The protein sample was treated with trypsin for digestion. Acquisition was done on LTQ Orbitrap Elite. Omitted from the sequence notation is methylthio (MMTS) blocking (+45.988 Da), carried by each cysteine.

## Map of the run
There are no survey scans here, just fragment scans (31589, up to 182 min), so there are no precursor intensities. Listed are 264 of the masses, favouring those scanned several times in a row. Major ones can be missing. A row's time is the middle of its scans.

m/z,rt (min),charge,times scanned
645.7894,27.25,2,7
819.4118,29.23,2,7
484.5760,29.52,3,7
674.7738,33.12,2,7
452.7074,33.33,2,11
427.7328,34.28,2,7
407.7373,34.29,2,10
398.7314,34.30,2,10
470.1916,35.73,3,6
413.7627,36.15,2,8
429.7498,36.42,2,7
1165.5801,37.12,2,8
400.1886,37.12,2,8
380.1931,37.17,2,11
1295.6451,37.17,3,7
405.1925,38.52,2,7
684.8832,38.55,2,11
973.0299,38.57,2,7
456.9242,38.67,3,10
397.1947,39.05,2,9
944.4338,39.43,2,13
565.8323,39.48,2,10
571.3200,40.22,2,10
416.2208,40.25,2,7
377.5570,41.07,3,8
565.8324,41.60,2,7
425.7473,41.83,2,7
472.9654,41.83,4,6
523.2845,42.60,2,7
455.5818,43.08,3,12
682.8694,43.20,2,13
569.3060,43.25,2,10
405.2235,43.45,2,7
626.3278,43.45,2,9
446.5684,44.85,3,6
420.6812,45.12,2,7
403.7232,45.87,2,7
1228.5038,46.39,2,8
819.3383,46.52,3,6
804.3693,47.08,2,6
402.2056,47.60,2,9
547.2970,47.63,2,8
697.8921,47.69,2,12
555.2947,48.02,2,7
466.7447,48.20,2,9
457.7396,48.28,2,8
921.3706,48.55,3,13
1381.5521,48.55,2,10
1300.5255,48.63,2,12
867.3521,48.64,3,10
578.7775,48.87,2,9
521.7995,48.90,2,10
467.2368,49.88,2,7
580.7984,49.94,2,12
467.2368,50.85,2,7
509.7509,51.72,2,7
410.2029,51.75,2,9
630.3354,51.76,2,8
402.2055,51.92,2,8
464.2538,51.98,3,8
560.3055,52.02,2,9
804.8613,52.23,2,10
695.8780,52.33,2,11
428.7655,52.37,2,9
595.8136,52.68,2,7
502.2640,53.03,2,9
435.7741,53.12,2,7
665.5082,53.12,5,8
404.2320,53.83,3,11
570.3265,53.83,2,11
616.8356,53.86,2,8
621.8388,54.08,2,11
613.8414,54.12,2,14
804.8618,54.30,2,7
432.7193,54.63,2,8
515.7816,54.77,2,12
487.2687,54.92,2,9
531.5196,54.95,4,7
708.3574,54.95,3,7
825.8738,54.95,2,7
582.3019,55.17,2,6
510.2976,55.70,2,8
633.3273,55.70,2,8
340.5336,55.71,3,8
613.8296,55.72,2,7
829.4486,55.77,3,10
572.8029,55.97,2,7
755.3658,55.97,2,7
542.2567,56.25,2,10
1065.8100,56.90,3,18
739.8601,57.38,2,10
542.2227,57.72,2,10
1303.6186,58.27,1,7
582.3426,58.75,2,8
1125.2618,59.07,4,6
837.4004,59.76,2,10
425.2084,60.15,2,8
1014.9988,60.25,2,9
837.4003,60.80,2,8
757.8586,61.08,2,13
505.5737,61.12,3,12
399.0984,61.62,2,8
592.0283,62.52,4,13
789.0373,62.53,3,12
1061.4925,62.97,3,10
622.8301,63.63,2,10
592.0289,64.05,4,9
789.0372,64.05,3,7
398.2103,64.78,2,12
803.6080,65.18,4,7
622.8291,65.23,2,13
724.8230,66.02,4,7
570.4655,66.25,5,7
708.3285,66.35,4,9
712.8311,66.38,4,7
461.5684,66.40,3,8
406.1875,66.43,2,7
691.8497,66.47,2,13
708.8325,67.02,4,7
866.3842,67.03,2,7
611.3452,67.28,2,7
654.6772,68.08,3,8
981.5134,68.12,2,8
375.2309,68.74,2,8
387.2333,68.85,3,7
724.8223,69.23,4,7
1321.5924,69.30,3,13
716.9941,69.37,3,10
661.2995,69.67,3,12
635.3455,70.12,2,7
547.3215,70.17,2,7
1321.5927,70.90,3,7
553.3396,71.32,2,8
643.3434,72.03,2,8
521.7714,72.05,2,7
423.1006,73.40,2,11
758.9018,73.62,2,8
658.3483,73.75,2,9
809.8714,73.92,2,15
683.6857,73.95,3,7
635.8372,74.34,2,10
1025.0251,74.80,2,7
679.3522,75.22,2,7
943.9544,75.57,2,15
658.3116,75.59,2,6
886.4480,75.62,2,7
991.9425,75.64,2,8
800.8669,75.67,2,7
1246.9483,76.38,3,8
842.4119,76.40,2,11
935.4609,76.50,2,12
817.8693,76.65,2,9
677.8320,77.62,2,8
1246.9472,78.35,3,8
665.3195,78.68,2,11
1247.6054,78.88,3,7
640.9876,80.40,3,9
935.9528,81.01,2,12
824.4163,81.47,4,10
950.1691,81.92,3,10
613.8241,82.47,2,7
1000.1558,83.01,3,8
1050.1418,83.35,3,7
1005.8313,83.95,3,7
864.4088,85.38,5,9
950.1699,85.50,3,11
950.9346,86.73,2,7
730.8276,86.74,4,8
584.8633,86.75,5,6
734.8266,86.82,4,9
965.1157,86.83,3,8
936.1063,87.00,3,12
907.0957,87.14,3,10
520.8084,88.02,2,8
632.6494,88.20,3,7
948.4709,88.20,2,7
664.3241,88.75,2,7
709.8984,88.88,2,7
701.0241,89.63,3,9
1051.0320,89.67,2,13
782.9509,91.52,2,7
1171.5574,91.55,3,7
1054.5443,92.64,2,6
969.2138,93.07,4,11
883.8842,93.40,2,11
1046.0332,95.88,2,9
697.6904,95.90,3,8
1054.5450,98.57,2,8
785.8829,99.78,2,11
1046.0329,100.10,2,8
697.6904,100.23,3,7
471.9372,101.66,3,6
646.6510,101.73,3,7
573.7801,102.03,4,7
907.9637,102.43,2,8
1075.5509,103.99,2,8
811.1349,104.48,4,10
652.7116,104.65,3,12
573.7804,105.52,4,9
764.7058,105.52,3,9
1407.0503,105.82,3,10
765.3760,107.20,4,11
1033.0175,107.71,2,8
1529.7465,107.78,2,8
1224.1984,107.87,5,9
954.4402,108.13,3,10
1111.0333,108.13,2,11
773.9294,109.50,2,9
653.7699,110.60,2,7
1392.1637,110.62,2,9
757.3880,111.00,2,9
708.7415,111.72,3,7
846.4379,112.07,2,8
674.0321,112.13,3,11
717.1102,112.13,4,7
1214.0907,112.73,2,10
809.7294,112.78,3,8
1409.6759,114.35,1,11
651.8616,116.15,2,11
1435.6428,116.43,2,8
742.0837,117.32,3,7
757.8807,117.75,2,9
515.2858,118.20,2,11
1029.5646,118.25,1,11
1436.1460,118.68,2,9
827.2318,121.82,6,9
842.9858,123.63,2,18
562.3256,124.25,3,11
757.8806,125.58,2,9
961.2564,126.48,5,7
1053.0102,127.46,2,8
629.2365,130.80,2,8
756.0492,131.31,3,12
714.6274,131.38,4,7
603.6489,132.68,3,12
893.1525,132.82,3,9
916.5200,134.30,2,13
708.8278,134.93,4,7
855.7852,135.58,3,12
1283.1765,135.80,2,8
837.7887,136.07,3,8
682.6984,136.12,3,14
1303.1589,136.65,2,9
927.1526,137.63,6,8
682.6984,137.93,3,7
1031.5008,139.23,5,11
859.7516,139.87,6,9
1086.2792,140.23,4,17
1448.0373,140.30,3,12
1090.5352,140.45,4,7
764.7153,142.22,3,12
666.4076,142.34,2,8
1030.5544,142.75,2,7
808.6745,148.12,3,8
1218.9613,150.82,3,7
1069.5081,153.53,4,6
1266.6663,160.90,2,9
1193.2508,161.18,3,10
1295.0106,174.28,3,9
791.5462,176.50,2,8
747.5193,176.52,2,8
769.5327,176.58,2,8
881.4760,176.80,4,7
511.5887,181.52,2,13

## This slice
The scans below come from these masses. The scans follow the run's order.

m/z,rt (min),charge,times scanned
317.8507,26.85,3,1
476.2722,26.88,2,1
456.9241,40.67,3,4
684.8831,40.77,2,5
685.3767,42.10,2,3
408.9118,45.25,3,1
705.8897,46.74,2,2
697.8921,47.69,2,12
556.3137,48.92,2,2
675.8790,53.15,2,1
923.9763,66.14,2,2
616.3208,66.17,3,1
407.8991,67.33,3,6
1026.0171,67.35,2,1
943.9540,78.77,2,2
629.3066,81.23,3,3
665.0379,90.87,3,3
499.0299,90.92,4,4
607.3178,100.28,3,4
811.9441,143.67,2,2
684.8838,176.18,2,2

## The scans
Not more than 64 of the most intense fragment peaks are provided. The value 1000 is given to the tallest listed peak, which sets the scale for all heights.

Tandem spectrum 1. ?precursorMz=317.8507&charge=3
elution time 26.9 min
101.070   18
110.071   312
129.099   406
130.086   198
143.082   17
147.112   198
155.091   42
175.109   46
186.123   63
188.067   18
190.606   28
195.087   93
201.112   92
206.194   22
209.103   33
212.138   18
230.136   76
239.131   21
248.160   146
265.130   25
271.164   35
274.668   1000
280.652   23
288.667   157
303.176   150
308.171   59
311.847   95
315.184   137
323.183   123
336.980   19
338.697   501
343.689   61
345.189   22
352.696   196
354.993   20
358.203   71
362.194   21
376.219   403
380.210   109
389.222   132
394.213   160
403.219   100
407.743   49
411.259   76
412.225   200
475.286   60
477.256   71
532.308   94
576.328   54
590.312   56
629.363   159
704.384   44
Peak labels: y(1) +K at 147.112, y(2) +T at 248.160, y(4) +GA at 376.219, y(5) +V at 475.286, y(6) +G at 532.308, y(7) +P at 629.363, y(7)(2+) at 315.184, y(9)(2+) +GK at 407.743, b(2) +HG at 195.087, b(3) +K at 323.183, b(5) +PG at 477.256, b(5)(2+) at 239.131, b(6) +V at 576.328, b(6)(2+) at 288.667, b(8) +GA at 704.384, b(8)(2+) at 352.696, b(9)(2+) +T at 403.219, y(1)-NH3 at 130.086, b(7)-H2O(2+) at 308.171, b(8)-H2O(2+) at 343.689, b(9)-H2O(2+) at 394.213, precursor-H2O(3+) at 311.847, int(GK) at 186.123, H immonium at 110.071
Call: HGKPGVGATK
Conf.: high
Next best: none close

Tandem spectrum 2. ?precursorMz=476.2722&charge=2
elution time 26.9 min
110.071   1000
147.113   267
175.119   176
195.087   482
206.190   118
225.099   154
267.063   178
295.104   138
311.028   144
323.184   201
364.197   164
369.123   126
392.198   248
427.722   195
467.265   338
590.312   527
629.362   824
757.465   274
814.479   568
The same neutral mass as scan 1, in a different charge state and at about the same time. Recurring here: scan 1's b(2), b(3), y(1) and y(7).
Peak labels: y(1) +K at 147.113, y(7) at 629.362, y(9) +GK at 814.479, b(2) +HG at 195.087, b(3) +K at 323.184, precursor-H2O(2+) at 467.265, H immonium at 110.071
Call: HGKPGVGATK
Conf.: fairly high
Next best: none close

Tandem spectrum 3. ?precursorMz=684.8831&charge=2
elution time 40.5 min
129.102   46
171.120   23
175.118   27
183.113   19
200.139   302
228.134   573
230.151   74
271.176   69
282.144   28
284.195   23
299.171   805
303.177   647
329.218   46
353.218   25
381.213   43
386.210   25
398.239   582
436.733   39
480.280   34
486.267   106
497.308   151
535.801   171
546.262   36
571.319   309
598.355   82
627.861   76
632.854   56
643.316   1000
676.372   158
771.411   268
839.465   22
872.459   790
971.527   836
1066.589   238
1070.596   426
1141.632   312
Peak labels: y(1) +R at 175.118, y(2) +Q at 303.177, y(5) +GAD at 546.262, y(6) +P at 643.316, y(7) +K at 771.411, y(7)(2+) at 386.210, y(8) +T at 872.459, y(8)(2+) at 436.733, y(9) +V at 971.527, y(9)(2+) at 486.267, y(10) +V at 1070.596, y(10)(2+) at 535.801, y(11) +A at 1141.632, y(11)(2+) at 571.319, y(12)(2+) +L at 627.861, b(2) +NL at 228.134, b(3) +A at 299.171, b(4) +V at 398.239, b(5) +V at 497.308, b(6) +T at 598.355, b(11) at 1066.589, b(3)-NH3 at 282.144, b(4)-NH3 at 381.213, b(5)-NH3 at 480.280, a(2) at 200.139, a(3) at 271.176, precursor-NH3(2+) at 676.372, int(TK) at 230.151, int(LAV) at 284.195, int(VTK) at 329.218
Call: NLAVVTKPGADQR
Conf.: high
Next best: none close

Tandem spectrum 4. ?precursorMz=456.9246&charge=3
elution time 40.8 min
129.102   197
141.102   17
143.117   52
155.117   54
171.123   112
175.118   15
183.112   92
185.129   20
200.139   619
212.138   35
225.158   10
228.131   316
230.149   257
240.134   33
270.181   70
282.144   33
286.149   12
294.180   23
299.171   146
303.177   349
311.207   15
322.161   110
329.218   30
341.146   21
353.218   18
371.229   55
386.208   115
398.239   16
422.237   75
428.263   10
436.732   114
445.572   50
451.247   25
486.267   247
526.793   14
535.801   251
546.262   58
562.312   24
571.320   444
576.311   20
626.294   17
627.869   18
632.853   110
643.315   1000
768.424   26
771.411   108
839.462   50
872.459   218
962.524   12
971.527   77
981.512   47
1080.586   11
The same neutral mass as scan 3, at another charge and at about the same time. Recurring here: that scan's y(7), y(7)(2+), y(8), y(8)(2+), y(9), y(9)(2+), y(10)(2+) and y(11)(2+).
Peak labels: y(1) +R at 175.118, y(2) +Q at 303.177, y(5) +GAD at 546.262, y(6) +P at 643.315, y(6)(2+) at 322.161, y(7) +K at 771.411, y(7)(2+) at 386.208, y(8) +T at 872.459, y(8)(2+) at 436.732, y(9) +V at 971.527, y(9)(2+) at 486.267, y(10)(2+) +V at 535.801, y(11)(2+) +A at 571.320, b(2) +NL at 228.131, b(3) +A at 299.171, b(4) +V at 398.239, y(2)-NH3 at 286.149, y(6)-NH3 at 626.294, y(10)-H2O(2+) at 526.793, y(11)-H2O(2+) at 562.312, b(3)-NH3 at 282.144, a(2) at 200.139, precursor-NH3(3+) at 451.247, int(LA) at 185.129, int(TK-H2O) at 212.138, int(TK) at 230.149, int(AVV) at 270.181, int(VTK-H2O) at 311.207, int(VTK) at 329.218, int(PGAD) at 341.146, int(AVVT) at 371.229
Call: NLAVVTKPGADQR
Conf.: high
Next best: none close

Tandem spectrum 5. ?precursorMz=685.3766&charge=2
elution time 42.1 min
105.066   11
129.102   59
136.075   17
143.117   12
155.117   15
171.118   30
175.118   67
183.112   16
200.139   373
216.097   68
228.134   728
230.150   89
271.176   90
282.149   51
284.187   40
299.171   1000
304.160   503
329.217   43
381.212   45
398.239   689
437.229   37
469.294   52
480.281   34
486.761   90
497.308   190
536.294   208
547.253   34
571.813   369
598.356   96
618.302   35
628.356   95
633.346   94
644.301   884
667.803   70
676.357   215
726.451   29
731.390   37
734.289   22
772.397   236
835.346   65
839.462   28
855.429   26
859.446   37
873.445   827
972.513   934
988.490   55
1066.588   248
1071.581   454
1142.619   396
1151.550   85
Compared with scan 4, this peptide measures about 0.99 Da heavier. The peaks in common include scan 4's b(2), b(3), b(4) and y(1). Moved by the same mass: scan 4's y(2) to 304.160, y(5) to 547.253, y(6) to 644.301, y(7) to 772.397, y(8) to 873.445.
Peak labels: y(1) +R at 175.118, y(2) +Q(+0.98) at 304.160, y(5) +GAD at 547.253, y(6) +P at 644.301, y(7) +K at 772.397, y(8) +T at 873.445, y(8)(2+) at 437.229, y(9) +V at 972.513, y(9)(2+) at 486.761, y(10) +V at 1071.581, y(10)(2+) at 536.294, y(11) +A at 1142.619, y(11)(2+) at 571.813, y(12)(2+) +L at 628.356, b(2) +NL at 228.134, b(3) +A at 299.171, b(4) +V at 398.239, b(5) +V at 497.308, b(6) +T at 598.356, b(7) +K at 726.451, b(11) at 1066.588, y(8)-H2O at 855.429, b(3)-NH3 at 282.149, b(4)-NH3 at 381.212, b(5)-NH3 at 480.281, a(2) at 200.139, a(3) at 271.176, int(TK) at 230.150, int(VTK) at 329.217
Call: NLAVVTKPGADQ(+0.98)R
Conf.: high
Next best: none close

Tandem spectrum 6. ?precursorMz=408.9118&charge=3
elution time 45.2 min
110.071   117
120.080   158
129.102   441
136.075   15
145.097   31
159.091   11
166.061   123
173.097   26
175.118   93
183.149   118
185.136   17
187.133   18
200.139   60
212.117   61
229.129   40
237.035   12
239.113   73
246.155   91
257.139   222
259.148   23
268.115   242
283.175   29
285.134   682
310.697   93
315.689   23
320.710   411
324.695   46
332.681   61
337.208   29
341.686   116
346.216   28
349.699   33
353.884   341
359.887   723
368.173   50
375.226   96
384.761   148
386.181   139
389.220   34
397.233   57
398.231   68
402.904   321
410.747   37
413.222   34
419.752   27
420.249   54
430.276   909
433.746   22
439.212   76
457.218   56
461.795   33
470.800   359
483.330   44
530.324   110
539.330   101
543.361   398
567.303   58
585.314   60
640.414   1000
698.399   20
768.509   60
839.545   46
Peak labels: y(1) +R at 175.118, y(2) +A at 246.155, y(4) +AL at 430.276, y(5) +L at 543.361, y(6) +P at 640.414, y(6)(2+) at 320.710, y(7) +K at 768.509, y(7)(2+) at 384.761, y(8) +A at 839.545, y(9)(2+) +T at 470.800, y(10)(2+) +H at 539.330, y(10)(3+) at 359.887, b(2) +FH at 285.134, b(3) +T at 386.181, b(4) +A at 457.218, b(5) +K at 585.314, b(6)(2+) +P at 341.686, b(7)(2+) +L at 398.231, b(8)(2+) +A at 433.746, y(2)-NH3 at 229.129, y(9)-H2O(2+) at 461.795, y(10)-H2O(2+) at 530.324, b(3)-H2O at 368.173, b(4)-H2O at 439.212, b(5)-H2O at 567.303, b(6)-H2O(2+) at 332.681, b(7)-H2O(2+) at 389.220, a(2) at 257.139, precursor-H2O(3+) at 402.904, int(AK) at 200.139, int(HT) at 239.113, H immonium at 110.071, F immonium at 120.080
Call: FHTAKPLALAR
Conf.: high
Next best: none close

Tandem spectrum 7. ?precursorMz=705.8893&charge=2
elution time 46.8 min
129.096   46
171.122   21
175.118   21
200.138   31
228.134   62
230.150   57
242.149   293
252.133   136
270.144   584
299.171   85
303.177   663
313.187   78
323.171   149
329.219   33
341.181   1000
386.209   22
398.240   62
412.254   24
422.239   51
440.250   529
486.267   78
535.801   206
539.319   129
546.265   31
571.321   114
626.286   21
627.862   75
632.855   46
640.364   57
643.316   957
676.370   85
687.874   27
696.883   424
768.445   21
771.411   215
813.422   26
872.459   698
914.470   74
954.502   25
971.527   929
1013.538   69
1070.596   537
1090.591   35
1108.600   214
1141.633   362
Against scan 4, the neutral mass is about 42.01 Da heavier. Shared peaks include that scan's y(6), y(7), y(7)(2+), y(8), y(9), y(9)(2+), y(10)(2+) and y(11)(2+). Moved by the same mass: that scan's b(2) to 270.144, b(3) to 341.181, b(4) to 440.250.
Peak labels: y(1) +R at 175.118, y(2) +Q at 303.177, y(5) +GAD at 546.265, y(6) +P at 643.316, y(7) +K at 771.411, y(7)(2+) at 386.209, y(8) +T at 872.459, y(9) +V at 971.527, y(9)(2+) at 486.267, y(10) +V at 1070.596, y(10)(2+) at 535.801, y(11) +A at 1141.633, y(11)(2+) at 571.321, y(12)(2+) +L at 627.862, b(2) +(+42.01)-NL at 270.144, b(3) +A at 341.181, b(4) +V at 440.250, b(5) +V at 539.319, b(6) +T at 640.364, b(11) at 1108.600, y(6)-NH3 at 626.286, y(9)-NH3 at 954.502, b(2)-H2O at 252.133, b(3)-H2O at 323.171, b(4)-H2O at 422.239, b(11)-H2O at 1090.591, a(2) at 242.149, a(3) at 313.187, a(4) at 412.254, precursor-H2O(2+) at 696.883, int(TK) at 230.150, int(VTK) at 329.219
Call: (+42.01)-NLAVVTKPGADQR
Conf.: medium
Next best: none close

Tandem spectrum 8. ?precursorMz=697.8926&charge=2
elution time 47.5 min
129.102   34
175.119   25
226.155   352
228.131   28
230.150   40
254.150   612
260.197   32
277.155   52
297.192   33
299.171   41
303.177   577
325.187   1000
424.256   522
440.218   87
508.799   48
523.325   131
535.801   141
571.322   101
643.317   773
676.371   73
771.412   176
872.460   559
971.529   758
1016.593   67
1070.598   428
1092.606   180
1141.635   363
Compared with scan 4, the neutral mass is about 26.02 Da heavier. Recurring here: that scan's y(1), y(2), y(6), y(7), y(8), y(9), y(10)(2+) and y(11)(2+). Shifted by that mass: that scan's b(2) to 254.150, b(3) to 325.187, b(4) to 424.256.
Peak labels: y(1) +R at 175.119, y(2) +Q at 303.177, y(6) at 643.317, y(7) +K at 771.412, y(8) +T at 872.460, y(9) +V at 971.529, y(10) +V at 1070.598, y(10)(2+) at 535.801, y(11) +A at 1141.635, y(11)(2+) at 571.322, b(2) +(+26.02)-NL at 254.150, b(3) +A at 325.187, b(4) +V at 424.256, b(5) +V at 523.325, b(11) at 1092.606, a(2) at 226.155, a(3) at 297.192, int(TK) at 230.150
Call: (+26.02)-NLAVVTKPGADQR
Conf.: fairly high
Next best: none close

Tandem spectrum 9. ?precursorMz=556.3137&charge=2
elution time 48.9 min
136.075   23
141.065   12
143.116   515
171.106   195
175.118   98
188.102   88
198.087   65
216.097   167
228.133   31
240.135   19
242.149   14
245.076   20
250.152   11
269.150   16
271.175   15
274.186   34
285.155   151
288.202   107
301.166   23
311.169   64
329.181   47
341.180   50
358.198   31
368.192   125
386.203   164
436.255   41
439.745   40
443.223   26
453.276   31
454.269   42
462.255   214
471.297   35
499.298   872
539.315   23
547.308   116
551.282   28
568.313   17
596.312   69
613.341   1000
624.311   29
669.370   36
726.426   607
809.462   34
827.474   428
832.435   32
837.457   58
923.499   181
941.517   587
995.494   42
Peak labels: y(1) +R at 175.118, y(2) +V at 274.186, y(4) +PQ at 499.298, y(6) +LN at 726.426, y(7) +T at 827.474, y(8) +N at 941.517, b(3) +GIN at 285.155, b(4) +T at 386.203, y(7)-H2O at 809.462, y(8)-H2O at 923.499, y(8)-H2O(2+) at 462.255, b(4)-H2O at 368.192, a(2) at 143.116, precursor-H2O(2+) at 547.308, int(NT-CO) at 188.102, int(NT-H2O) at 198.087, int(NT) at 216.097, int(IN) at 228.133, int(INT-H2O) at 311.169, int(INT) at 329.181, int(NTLN) at 443.223
Call: GINTLNPQVR
Conf.: high
Next best: none close

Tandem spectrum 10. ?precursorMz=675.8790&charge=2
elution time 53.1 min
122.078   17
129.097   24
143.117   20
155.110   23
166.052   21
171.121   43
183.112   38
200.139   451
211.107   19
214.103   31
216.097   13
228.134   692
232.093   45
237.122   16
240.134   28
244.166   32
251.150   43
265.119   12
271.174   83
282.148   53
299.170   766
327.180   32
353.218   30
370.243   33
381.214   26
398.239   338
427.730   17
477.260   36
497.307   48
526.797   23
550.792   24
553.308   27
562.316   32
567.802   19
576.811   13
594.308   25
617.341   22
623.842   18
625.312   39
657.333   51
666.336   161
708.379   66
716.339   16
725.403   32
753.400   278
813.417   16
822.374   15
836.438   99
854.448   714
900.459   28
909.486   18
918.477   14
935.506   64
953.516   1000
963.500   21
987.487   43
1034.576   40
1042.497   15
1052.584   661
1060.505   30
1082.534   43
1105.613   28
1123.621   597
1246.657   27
Relative to scan 3, this peptide measures about 18.01 Da lighter. Recurring here: scan 3's b(2), b(3), b(4) and b(5). Shifted by that mass, divided by the ion's charge: that scan's y(6) to 625.312, y(7) to 753.400, y(8) to 854.448, y(8)(2+) to 427.730, y(9) to 953.516.
Peak labels: y(6) at 625.312, y(7) +K at 753.400, y(8) +T at 854.448, y(8)(2+) at 427.730, y(9) +V at 953.516, y(9)(2+) at 477.260, y(10) +V at 1052.584, y(10)(2+) at 526.797, y(11) +A at 1123.621, y(11)(2+) at 562.316, b(2) +NL at 228.134, b(3) +A at 299.170, b(4) +V at 398.239, b(5) +V at 497.307, y(8)-H2O at 836.438, y(9)-H2O at 935.506, y(10)-H2O at 1034.576, y(11)-H2O at 1105.613, y(11)-H2O(2+) at 553.308, b(2)-NH3 at 211.107, b(3)-NH3 at 282.148, b(4)-NH3 at 381.214, a(2) at 200.139, a(3) at 271.174, a(4) at 370.243
Call: NLAVVTKPGAD(-18.01)QR
Conf.: medium
Next best: none close

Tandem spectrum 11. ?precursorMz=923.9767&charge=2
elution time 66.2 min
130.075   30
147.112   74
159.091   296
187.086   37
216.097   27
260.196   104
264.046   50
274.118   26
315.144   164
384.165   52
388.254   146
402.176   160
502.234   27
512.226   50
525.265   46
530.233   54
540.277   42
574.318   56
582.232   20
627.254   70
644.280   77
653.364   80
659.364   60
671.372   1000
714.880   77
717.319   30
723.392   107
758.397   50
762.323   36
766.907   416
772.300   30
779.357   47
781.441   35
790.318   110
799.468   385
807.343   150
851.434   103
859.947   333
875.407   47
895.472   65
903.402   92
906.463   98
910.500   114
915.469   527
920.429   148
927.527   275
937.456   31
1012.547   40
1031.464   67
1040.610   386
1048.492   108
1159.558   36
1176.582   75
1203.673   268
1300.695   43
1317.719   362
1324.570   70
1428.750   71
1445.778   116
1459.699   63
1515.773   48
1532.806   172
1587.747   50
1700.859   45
Peak labels: y(1) +K at 147.112, y(2) +L at 260.196, y(4) +GA at 388.254, y(6) +GE at 574.318, y(7) +P at 671.372, y(8) +K at 799.468, y(9) +Q at 927.527, y(10) +L at 1040.610, y(11) +Y at 1203.673, y(12) +N at 1317.719, y(12)(2+) at 659.364, y(13) +Q at 1445.778, y(13)(2+) at 723.392, y(14) +S at 1532.806, y(14)(2+) at 766.907, y(15)(2+) +W at 859.947, y(16)(2+) +A at 895.472, b(3) +GAW at 315.144, b(4) +S at 402.176, b(5) +Q at 530.233, b(6) +N at 644.280, b(7) +Y at 807.343, b(8) +L at 920.429, b(9) +Q at 1048.492, b(10) +K at 1176.582, b(13) +PGE at 1459.699, b(15) +GA at 1587.747, b(16) +L at 1700.859, y(7)-H2O at 653.364, y(9)-NH3 at 910.500, y(12)-NH3 at 1300.695, y(13)-NH3 at 1428.750, y(13)-NH3(2+) at 714.880, y(14)-NH3 at 1515.773, y(14)-NH3(2+) at 758.397, y(15)-NH3(2+) at 851.434, b(4)-H2O at 384.165, b(5)-H2O at 512.226, b(6)-NH3 at 627.254, b(7)-NH3 at 790.318, b(8)-NH3 at 903.402, b(9)-NH3 at 1031.464, b(10)-NH3 at 1159.558, precursor-NH3(2+) at 915.469, int(SQ) at 216.097, int(WS) at 274.118, int(PGEGAL) at 525.265, W immonium at 159.091
Call: GAWSQNYLQKPGEGALK
Conf.: high
Next best: none close

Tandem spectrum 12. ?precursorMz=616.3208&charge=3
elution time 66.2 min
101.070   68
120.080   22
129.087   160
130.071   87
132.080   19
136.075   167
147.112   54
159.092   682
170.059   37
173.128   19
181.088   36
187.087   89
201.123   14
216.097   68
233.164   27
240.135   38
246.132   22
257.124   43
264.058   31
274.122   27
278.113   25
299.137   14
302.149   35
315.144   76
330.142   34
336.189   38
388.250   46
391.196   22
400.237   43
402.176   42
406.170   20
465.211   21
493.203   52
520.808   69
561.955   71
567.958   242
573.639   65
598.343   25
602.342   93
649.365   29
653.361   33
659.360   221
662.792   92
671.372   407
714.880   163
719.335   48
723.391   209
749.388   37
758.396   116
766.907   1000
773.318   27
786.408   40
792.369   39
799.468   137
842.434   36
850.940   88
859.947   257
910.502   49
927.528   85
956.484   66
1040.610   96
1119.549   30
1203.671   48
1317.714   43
The same neutral mass as scan 11, at another charge and at about the same time. The peaks in common include scan 11's y(9), y(10), y(11), y(12), y(12)(2+), y(13)(2+), y(14)(2+) and y(15)(2+).
Peak labels: y(1) +K at 147.112, y(7) at 671.372, y(7)(2+) at 336.189, y(8) +K at 799.468, y(8)(2+) at 400.237, y(9) +Q at 927.528, y(10) +L at 1040.610, y(10)(2+) at 520.808, y(11) +Y at 1203.671, y(11)(2+) at 602.342, y(12) +N at 1317.714, y(12)(2+) at 659.360, y(13)(2+) +Q at 723.391, y(14)(2+) +S at 766.907, y(15)(2+) +W at 859.947, b(3) +GAW at 315.144, b(4) +S at 402.176, y(7)-H2O at 653.361, y(9)-NH3 at 910.502, y(13)-NH3(2+) at 714.880, y(14)-NH3(2+) at 758.396, a(2) at 101.070, int(SQ) at 216.097, int(NY) at 278.113, int(SQN) at 330.142, int(NYL) at 391.196, int(QNY) at 406.170, int(SQNY) at 493.203, Y immonium at 136.075, W immonium at 159.092
Call: GAWSQNYLQKPGEGALK
Conf.: high
Next best: none close

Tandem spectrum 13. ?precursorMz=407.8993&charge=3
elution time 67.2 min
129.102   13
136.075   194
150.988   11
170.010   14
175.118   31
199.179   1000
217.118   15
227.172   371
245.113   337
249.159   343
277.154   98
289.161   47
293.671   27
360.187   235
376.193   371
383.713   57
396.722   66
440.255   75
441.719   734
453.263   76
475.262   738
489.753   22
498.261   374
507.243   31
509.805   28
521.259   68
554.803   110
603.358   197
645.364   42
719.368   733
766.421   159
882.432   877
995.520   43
Peak labels: y(6) at 719.368, y(6)(2+) at 360.187, y(7) +Y at 882.432, y(7)(2+) at 441.719, y(8) +I at 995.520, y(8)(2+) at 498.261, y(9)(2+) +L at 554.803, b(2) +IL at 227.172, y(1)-H2O at 129.102, y(8)-NH3(2+) at 489.753, a(2) at 199.179, int(IY-CO) at 249.159, int(IY) at 277.154, Y immonium at 136.075
Call: ILIYNPM(+15.99)LTK
Conf.: low
Next best: none close

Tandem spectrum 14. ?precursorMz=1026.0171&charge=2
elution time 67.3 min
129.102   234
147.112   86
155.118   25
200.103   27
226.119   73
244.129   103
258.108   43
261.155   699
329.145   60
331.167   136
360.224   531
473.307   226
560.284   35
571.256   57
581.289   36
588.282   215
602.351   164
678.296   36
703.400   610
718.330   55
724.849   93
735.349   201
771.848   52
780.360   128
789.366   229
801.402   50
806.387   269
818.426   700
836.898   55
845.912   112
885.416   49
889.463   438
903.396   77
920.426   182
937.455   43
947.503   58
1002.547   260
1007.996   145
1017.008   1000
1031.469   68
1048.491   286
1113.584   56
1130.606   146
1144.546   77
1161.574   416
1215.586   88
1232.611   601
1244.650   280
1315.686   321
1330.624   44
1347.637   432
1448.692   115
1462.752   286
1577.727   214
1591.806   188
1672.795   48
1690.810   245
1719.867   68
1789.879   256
Peak labels: nothing assigned
Call: unidentified

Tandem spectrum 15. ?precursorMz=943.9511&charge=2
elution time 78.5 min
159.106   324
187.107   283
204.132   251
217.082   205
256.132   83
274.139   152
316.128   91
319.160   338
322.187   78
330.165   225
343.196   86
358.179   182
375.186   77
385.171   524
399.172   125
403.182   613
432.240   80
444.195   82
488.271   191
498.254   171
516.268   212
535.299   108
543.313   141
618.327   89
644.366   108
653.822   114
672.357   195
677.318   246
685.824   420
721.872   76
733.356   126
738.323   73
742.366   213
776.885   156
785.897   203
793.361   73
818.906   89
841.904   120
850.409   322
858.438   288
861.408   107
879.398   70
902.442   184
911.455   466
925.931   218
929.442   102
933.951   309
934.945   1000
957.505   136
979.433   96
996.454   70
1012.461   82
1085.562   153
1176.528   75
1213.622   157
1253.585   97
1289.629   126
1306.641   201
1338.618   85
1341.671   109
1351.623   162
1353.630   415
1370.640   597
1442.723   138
Peak labels: y(2) +FR at 322.187, y(4) +NV at 535.299, y(5) +H at 672.357, y(6) +W at 858.438, y(7) +V at 957.505, y(8) +Q at 1085.562, y(9) +Q at 1213.622, y(10) +Q at 1341.671, y(11) +T at 1442.723, y(11)(2+) at 721.872, y(12)(2+) +Q at 785.897, y(13)(2+) +E at 850.409, b(2) +WE at 316.128, b(3) +Q at 444.195, b(10) at 1351.623, y(12)-H2O(2+) at 776.885, y(13)-NH3(2+) at 841.904, precursor-NH3(2+) at 934.945
Call: WEQTQQQVWHNVFR with an M+1 precursor
Conf.: fairly high
Next best: none close

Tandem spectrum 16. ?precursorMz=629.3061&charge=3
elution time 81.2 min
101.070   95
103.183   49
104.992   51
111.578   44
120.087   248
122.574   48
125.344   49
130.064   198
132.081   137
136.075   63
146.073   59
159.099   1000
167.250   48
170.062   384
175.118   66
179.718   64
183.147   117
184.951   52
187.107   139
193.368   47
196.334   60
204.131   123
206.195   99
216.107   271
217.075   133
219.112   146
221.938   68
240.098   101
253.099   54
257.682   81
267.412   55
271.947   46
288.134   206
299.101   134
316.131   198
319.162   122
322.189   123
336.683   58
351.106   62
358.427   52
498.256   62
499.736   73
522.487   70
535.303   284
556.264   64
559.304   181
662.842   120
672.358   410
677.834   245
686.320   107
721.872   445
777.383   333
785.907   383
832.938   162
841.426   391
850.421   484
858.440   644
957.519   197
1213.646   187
Peak labels: y(1) +R at 175.118, y(2) +F at 322.189, y(4) +NV at 535.303, y(5) +H at 672.358, y(5)(2+) at 336.683, y(6) +W at 858.440, y(7) +V at 957.519, y(9) +QQ at 1213.646, y(11)(2+) +TQ at 721.872, y(12)(2+) +Q at 785.907, y(13)(2+) +E at 850.421, b(2) +WE at 316.131, y(6)-NH3 at 841.426, y(10)-NH3(2+) at 662.842, y(12)-NH3(2+) at 777.383, a(2) at 288.134, Q immonium at 101.070
Call: WEQTQQQVWHNVFR
Conf.: high
Next best: none close

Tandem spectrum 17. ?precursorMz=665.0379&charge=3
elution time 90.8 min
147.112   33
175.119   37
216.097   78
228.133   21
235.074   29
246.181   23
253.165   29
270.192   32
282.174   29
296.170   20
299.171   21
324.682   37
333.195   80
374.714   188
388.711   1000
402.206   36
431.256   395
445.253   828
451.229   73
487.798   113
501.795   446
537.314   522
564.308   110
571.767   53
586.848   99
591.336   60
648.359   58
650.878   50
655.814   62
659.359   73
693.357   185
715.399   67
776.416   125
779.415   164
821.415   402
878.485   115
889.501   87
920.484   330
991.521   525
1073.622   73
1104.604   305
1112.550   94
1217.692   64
Peak labels: y(1) +R at 175.119, y(3) +FE at 451.229, y(5) +EL at 693.357, y(6) +Q at 821.415, y(7) +V at 920.484, y(8) +A at 991.521, y(9) +L at 1104.604, y(10) +I at 1217.692, b(2) +LR at 270.192, b(5) +PSH at 591.336, b(5)(2+) at 296.170, b(6) +G at 648.359, b(6)(2+) at 324.682, b(7) +Q at 776.416, b(7)(2+) at 388.711, b(8) +I at 889.501, b(8)(2+) at 445.253, b(9)(2+) +L at 501.795, b(10) +A at 1073.622, b(10)(2+) at 537.314, b(11)(2+) +V at 586.848, b(12)(2+) +Q at 650.878, b(13)(2+) +E at 715.399, y(6)-H2O(2+) at 402.206, b(2)-NH3 at 253.165, precursor-NH3(3+) at 659.359, int(VQ) at 228.133, int(GQI) at 299.171
Call: LRPSHGQILAVQELFER
Conf.: high
Next best: none close

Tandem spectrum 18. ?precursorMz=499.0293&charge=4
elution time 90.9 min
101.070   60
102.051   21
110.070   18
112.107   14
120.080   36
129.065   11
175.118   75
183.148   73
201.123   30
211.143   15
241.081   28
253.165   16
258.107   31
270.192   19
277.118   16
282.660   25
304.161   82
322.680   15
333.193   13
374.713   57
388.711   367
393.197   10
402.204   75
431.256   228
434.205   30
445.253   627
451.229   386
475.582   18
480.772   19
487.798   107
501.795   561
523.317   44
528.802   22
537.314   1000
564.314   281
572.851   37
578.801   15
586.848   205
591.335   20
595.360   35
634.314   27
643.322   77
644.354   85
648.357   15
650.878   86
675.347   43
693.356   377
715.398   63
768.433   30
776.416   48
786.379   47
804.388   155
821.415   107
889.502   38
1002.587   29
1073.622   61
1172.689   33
The same neutral mass as scan 17, in a different charge state and at about the same time. Recurring here: that scan's b(10)(2+), b(11)(2+), b(12)(2+), b(13)(2+), y(1), y(3), y(5) and y(6).
Peak labels: y(1) +R at 175.118, y(2) +E at 304.161, y(3) +F at 451.229, y(4) +L at 564.314, y(4)(2+) at 282.660, y(5) +E at 693.356, y(6) +Q at 821.415, b(2) +LR at 270.192, b(5) +PSH at 591.335, b(6) +G at 648.357, b(7) +Q at 776.416, b(7)(2+) at 388.711, b(8) +I at 889.502, b(8)(2+) at 445.253, b(9) +L at 1002.587, b(9)(2+) at 501.795, b(10) +A at 1073.622, b(10)(2+) at 537.314, b(11) +V at 1172.689, b(11)(2+) at 586.848, b(12)(2+) +Q at 650.878, b(13)(2+) +E at 715.398, y(3)-NH3 at 434.205, y(5)-H2O at 675.347, y(6)-NH3 at 804.388, y(6)-H2O(2+) at 402.204, b(2)-NH3 at 253.165, b(10)-NH3(2+) at 528.802, int(QE) at 258.107, int(FE) at 277.118, Q immonium at 101.070, H immonium at 110.070, F immonium at 120.080
Call: LRPSHGQILAVQELFER
Conf.: high
Next best: none close

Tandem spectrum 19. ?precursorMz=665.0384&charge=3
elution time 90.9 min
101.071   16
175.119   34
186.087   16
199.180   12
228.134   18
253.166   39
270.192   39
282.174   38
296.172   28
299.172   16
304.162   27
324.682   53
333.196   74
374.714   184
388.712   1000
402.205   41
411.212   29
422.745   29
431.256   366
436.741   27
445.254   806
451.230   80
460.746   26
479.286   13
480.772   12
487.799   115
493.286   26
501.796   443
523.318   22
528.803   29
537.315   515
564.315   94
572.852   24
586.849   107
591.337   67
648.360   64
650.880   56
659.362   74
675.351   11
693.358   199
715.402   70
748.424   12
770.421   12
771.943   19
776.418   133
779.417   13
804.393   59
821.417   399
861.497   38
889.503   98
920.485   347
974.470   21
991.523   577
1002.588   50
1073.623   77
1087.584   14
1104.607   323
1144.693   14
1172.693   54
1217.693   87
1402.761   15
Same precursor as scan 17 and at about the same time. Shared peaks include scan 17's y(1), y(3), y(5), y(6), y(7), y(8), y(9) and y(10).
Peak labels: y(1) +R at 175.119, y(2) +E at 304.162, y(3) +F at 451.230, y(4) +L at 564.315, y(5) +E at 693.358, y(6) +Q at 821.417, y(6)(2+) at 411.212, y(7) +V at 920.485, y(7)(2+) at 460.746, y(8) +A at 991.523, y(9) +L at 1104.607, y(10) +I at 1217.693, y(12) +GQ at 1402.761, y(13)(2+) +H at 770.421, b(2) +LR at 270.192, b(5) +PSH at 591.337, b(5)(2+) at 296.172, b(6) +G at 648.360, b(6)(2+) at 324.682, b(7) +Q at 776.418, b(7)(2+) at 388.712, b(8) +I at 889.503, b(8)(2+) at 445.254, b(9) +L at 1002.588, b(9)(2+) at 501.796, b(10) +A at 1073.623, b(10)(2+) at 537.315, b(11) +V at 1172.693, b(11)(2+) at 586.849, b(12)(2+) +Q at 650.880, b(13)(2+) +E at 715.402, b(14)(2+) +L at 771.943, y(5)-H2O at 675.351, y(6)-NH3 at 804.393, y(6)-H2O(2+) at 402.205, y(9)-NH3 at 1087.584, b(2)-NH3 at 253.166, b(8)-NH3(2+) at 436.741, b(9)-NH3(2+) at 493.286, b(10)-NH3(2+) at 528.803, a(7) at 748.424, a(11) at 1144.693, precursor-NH3(3+) at 659.362, int(GQ) at 186.087, int(VQ) at 228.134, int(GQI) at 299.172, Q immonium at 101.071
Call: LRPSHGQILAVQELFER
Conf.: high
Next best: none close

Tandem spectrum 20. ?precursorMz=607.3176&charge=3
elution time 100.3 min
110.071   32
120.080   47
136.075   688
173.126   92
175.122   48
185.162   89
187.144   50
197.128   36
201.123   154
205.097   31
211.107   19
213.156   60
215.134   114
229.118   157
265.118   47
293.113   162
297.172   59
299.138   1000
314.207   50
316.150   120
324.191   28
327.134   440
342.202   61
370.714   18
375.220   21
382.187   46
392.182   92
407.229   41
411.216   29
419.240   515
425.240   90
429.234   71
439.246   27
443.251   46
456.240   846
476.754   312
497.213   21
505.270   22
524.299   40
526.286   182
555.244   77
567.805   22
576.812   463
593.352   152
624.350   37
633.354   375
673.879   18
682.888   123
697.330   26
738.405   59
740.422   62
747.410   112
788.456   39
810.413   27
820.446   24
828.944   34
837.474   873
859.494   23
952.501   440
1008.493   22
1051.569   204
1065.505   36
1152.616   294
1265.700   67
Peak labels: y(5) at 593.352, y(6) +F at 740.422, y(6)(2+) at 370.714, y(7) +P at 837.474, y(7)(2+) at 419.240, y(8) +D at 952.501, y(8)(2+) at 476.754, y(9) +V at 1051.569, y(9)(2+) at 526.286, y(10) +T at 1152.616, y(10)(2+) at 576.812, y(11) +I at 1265.700, y(11)(2+) at 633.354, y(12)(2+) +V at 682.888, y(13)(2+) +E at 747.410, y(14)(2+) +Y at 828.944, b(2) +YY at 327.134, b(4) +EV at 555.244, y(7)-NH3 at 820.446, y(10)-H2O(2+) at 567.805, y(11)-H2O(2+) at 624.350, y(12)-H2O(2+) at 673.879, y(13)-H2O(2+) at 738.405, a(2) at 299.138, int(TV) at 201.123, int(EV-H2O) at 211.107, int(EV) at 229.118, int(YE-CO) at 265.118, int(YE) at 293.113, int(VIT) at 314.207, int(TVD) at 316.150, int(EVI-H2O) at 324.191, int(EVI) at 342.202, int(PFH) at 382.187, int(YEV) at 392.182, int(ITVD) at 429.234, int(EVIT) at 443.251, int(DPFH) at 497.213, H immonium at 110.071, F immonium at 120.080, Y immonium at 136.075
Call: YYEVITVDPFHPAIR
Conf.: high
Next best: none close

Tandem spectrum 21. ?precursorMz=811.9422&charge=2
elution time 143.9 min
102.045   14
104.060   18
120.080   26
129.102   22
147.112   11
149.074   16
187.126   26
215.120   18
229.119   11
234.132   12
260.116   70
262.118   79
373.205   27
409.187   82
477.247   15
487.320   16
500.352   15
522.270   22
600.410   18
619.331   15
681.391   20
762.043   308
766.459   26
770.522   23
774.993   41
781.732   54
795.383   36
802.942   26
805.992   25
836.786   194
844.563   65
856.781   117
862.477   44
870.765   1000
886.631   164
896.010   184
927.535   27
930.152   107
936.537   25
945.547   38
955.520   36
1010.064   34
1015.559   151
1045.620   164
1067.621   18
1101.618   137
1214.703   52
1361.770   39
Peak labels: y(1) +K at 147.112, y(4) +NLI at 487.320, y(5) +L at 600.410, y(7) +GI at 770.522, y(10) +SED at 1101.618, y(11) +L at 1214.703, y(12) +F at 1361.770, y(12)(2+) at 681.391, b(2) +FN at 262.118, b(3) +F at 409.187, b(4) +L at 522.270, y(1)-H2O at 129.102, precursor-H2O(2+) at 802.942, F immonium at 120.080
Call: FNFLSEDGILNLIK
Conf.: fairly high
Next best: none close

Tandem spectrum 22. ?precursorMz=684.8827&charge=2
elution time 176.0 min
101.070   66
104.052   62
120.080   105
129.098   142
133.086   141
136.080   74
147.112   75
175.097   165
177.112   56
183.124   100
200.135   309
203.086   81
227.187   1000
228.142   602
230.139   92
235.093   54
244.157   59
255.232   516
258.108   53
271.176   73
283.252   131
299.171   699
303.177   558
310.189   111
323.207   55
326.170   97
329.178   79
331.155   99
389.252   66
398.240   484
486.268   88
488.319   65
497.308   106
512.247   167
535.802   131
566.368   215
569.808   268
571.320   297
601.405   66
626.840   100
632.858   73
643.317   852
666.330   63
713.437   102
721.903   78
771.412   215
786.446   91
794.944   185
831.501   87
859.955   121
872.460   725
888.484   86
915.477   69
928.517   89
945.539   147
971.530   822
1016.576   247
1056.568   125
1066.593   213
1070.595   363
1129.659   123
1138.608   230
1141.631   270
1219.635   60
Same precursor as scan 3, but 135 min later. Recurring here: scan 3's y(7), y(8), y(9), y(9)(2+), y(10), y(10)(2+), y(11) and y(11)(2+).
Peak labels: y(2) +QR at 303.177, y(6) at 643.317, y(7) +K at 771.412, y(8) +T at 872.460, y(9) +V at 971.530, y(9)(2+) at 486.268, y(10) +V at 1070.595, y(10)(2+) at 535.802, y(11) +A at 1141.631, y(11)(2+) at 571.320, b(3) +NLA at 299.171, b(4) +V at 398.240, b(5) +V at 497.308, b(11) at 1066.593, a(3) at 271.176, Q immonium at 101.070
Call: NLAVVTKPGADQR
Conf.: high
Next best: none close

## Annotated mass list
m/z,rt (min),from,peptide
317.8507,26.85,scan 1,HGKPGVGATK
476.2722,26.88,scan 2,HGKPGVGATK
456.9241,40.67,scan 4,NLAVVTKPGADQR
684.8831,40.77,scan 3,NLAVVTKPGADQR
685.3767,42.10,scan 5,NLAVVTKPGADQ(+0.98)R
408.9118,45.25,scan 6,FHTAKPLALAR
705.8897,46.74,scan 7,(+42.01)-NLAVVTKPGADQR (uncertain)
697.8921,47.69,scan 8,(+26.02)-NLAVVTKPGADQR
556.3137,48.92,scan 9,GINTLNPQVR
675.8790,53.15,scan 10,NLAVVTKPGAD(-18.01)QR (uncertain)
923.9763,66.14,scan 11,GAWSQNYLQKPGEGALK
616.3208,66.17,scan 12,GAWSQNYLQKPGEGALK
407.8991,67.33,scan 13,ILIYNPM(+15.99)LTK (only a guess)
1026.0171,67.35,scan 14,unlabelled
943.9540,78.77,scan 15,WEQTQQQVWHNVFR with an M+1 precursor
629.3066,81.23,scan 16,WEQTQQQVWHNVFR
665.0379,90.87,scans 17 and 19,LRPSHGQILAVQELFER
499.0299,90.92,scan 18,LRPSHGQILAVQELFER
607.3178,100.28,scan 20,YYEVITVDPFHPAIR
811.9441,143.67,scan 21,FNFLSEDGILNLIK
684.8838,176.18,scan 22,NLAVVTKPGADQR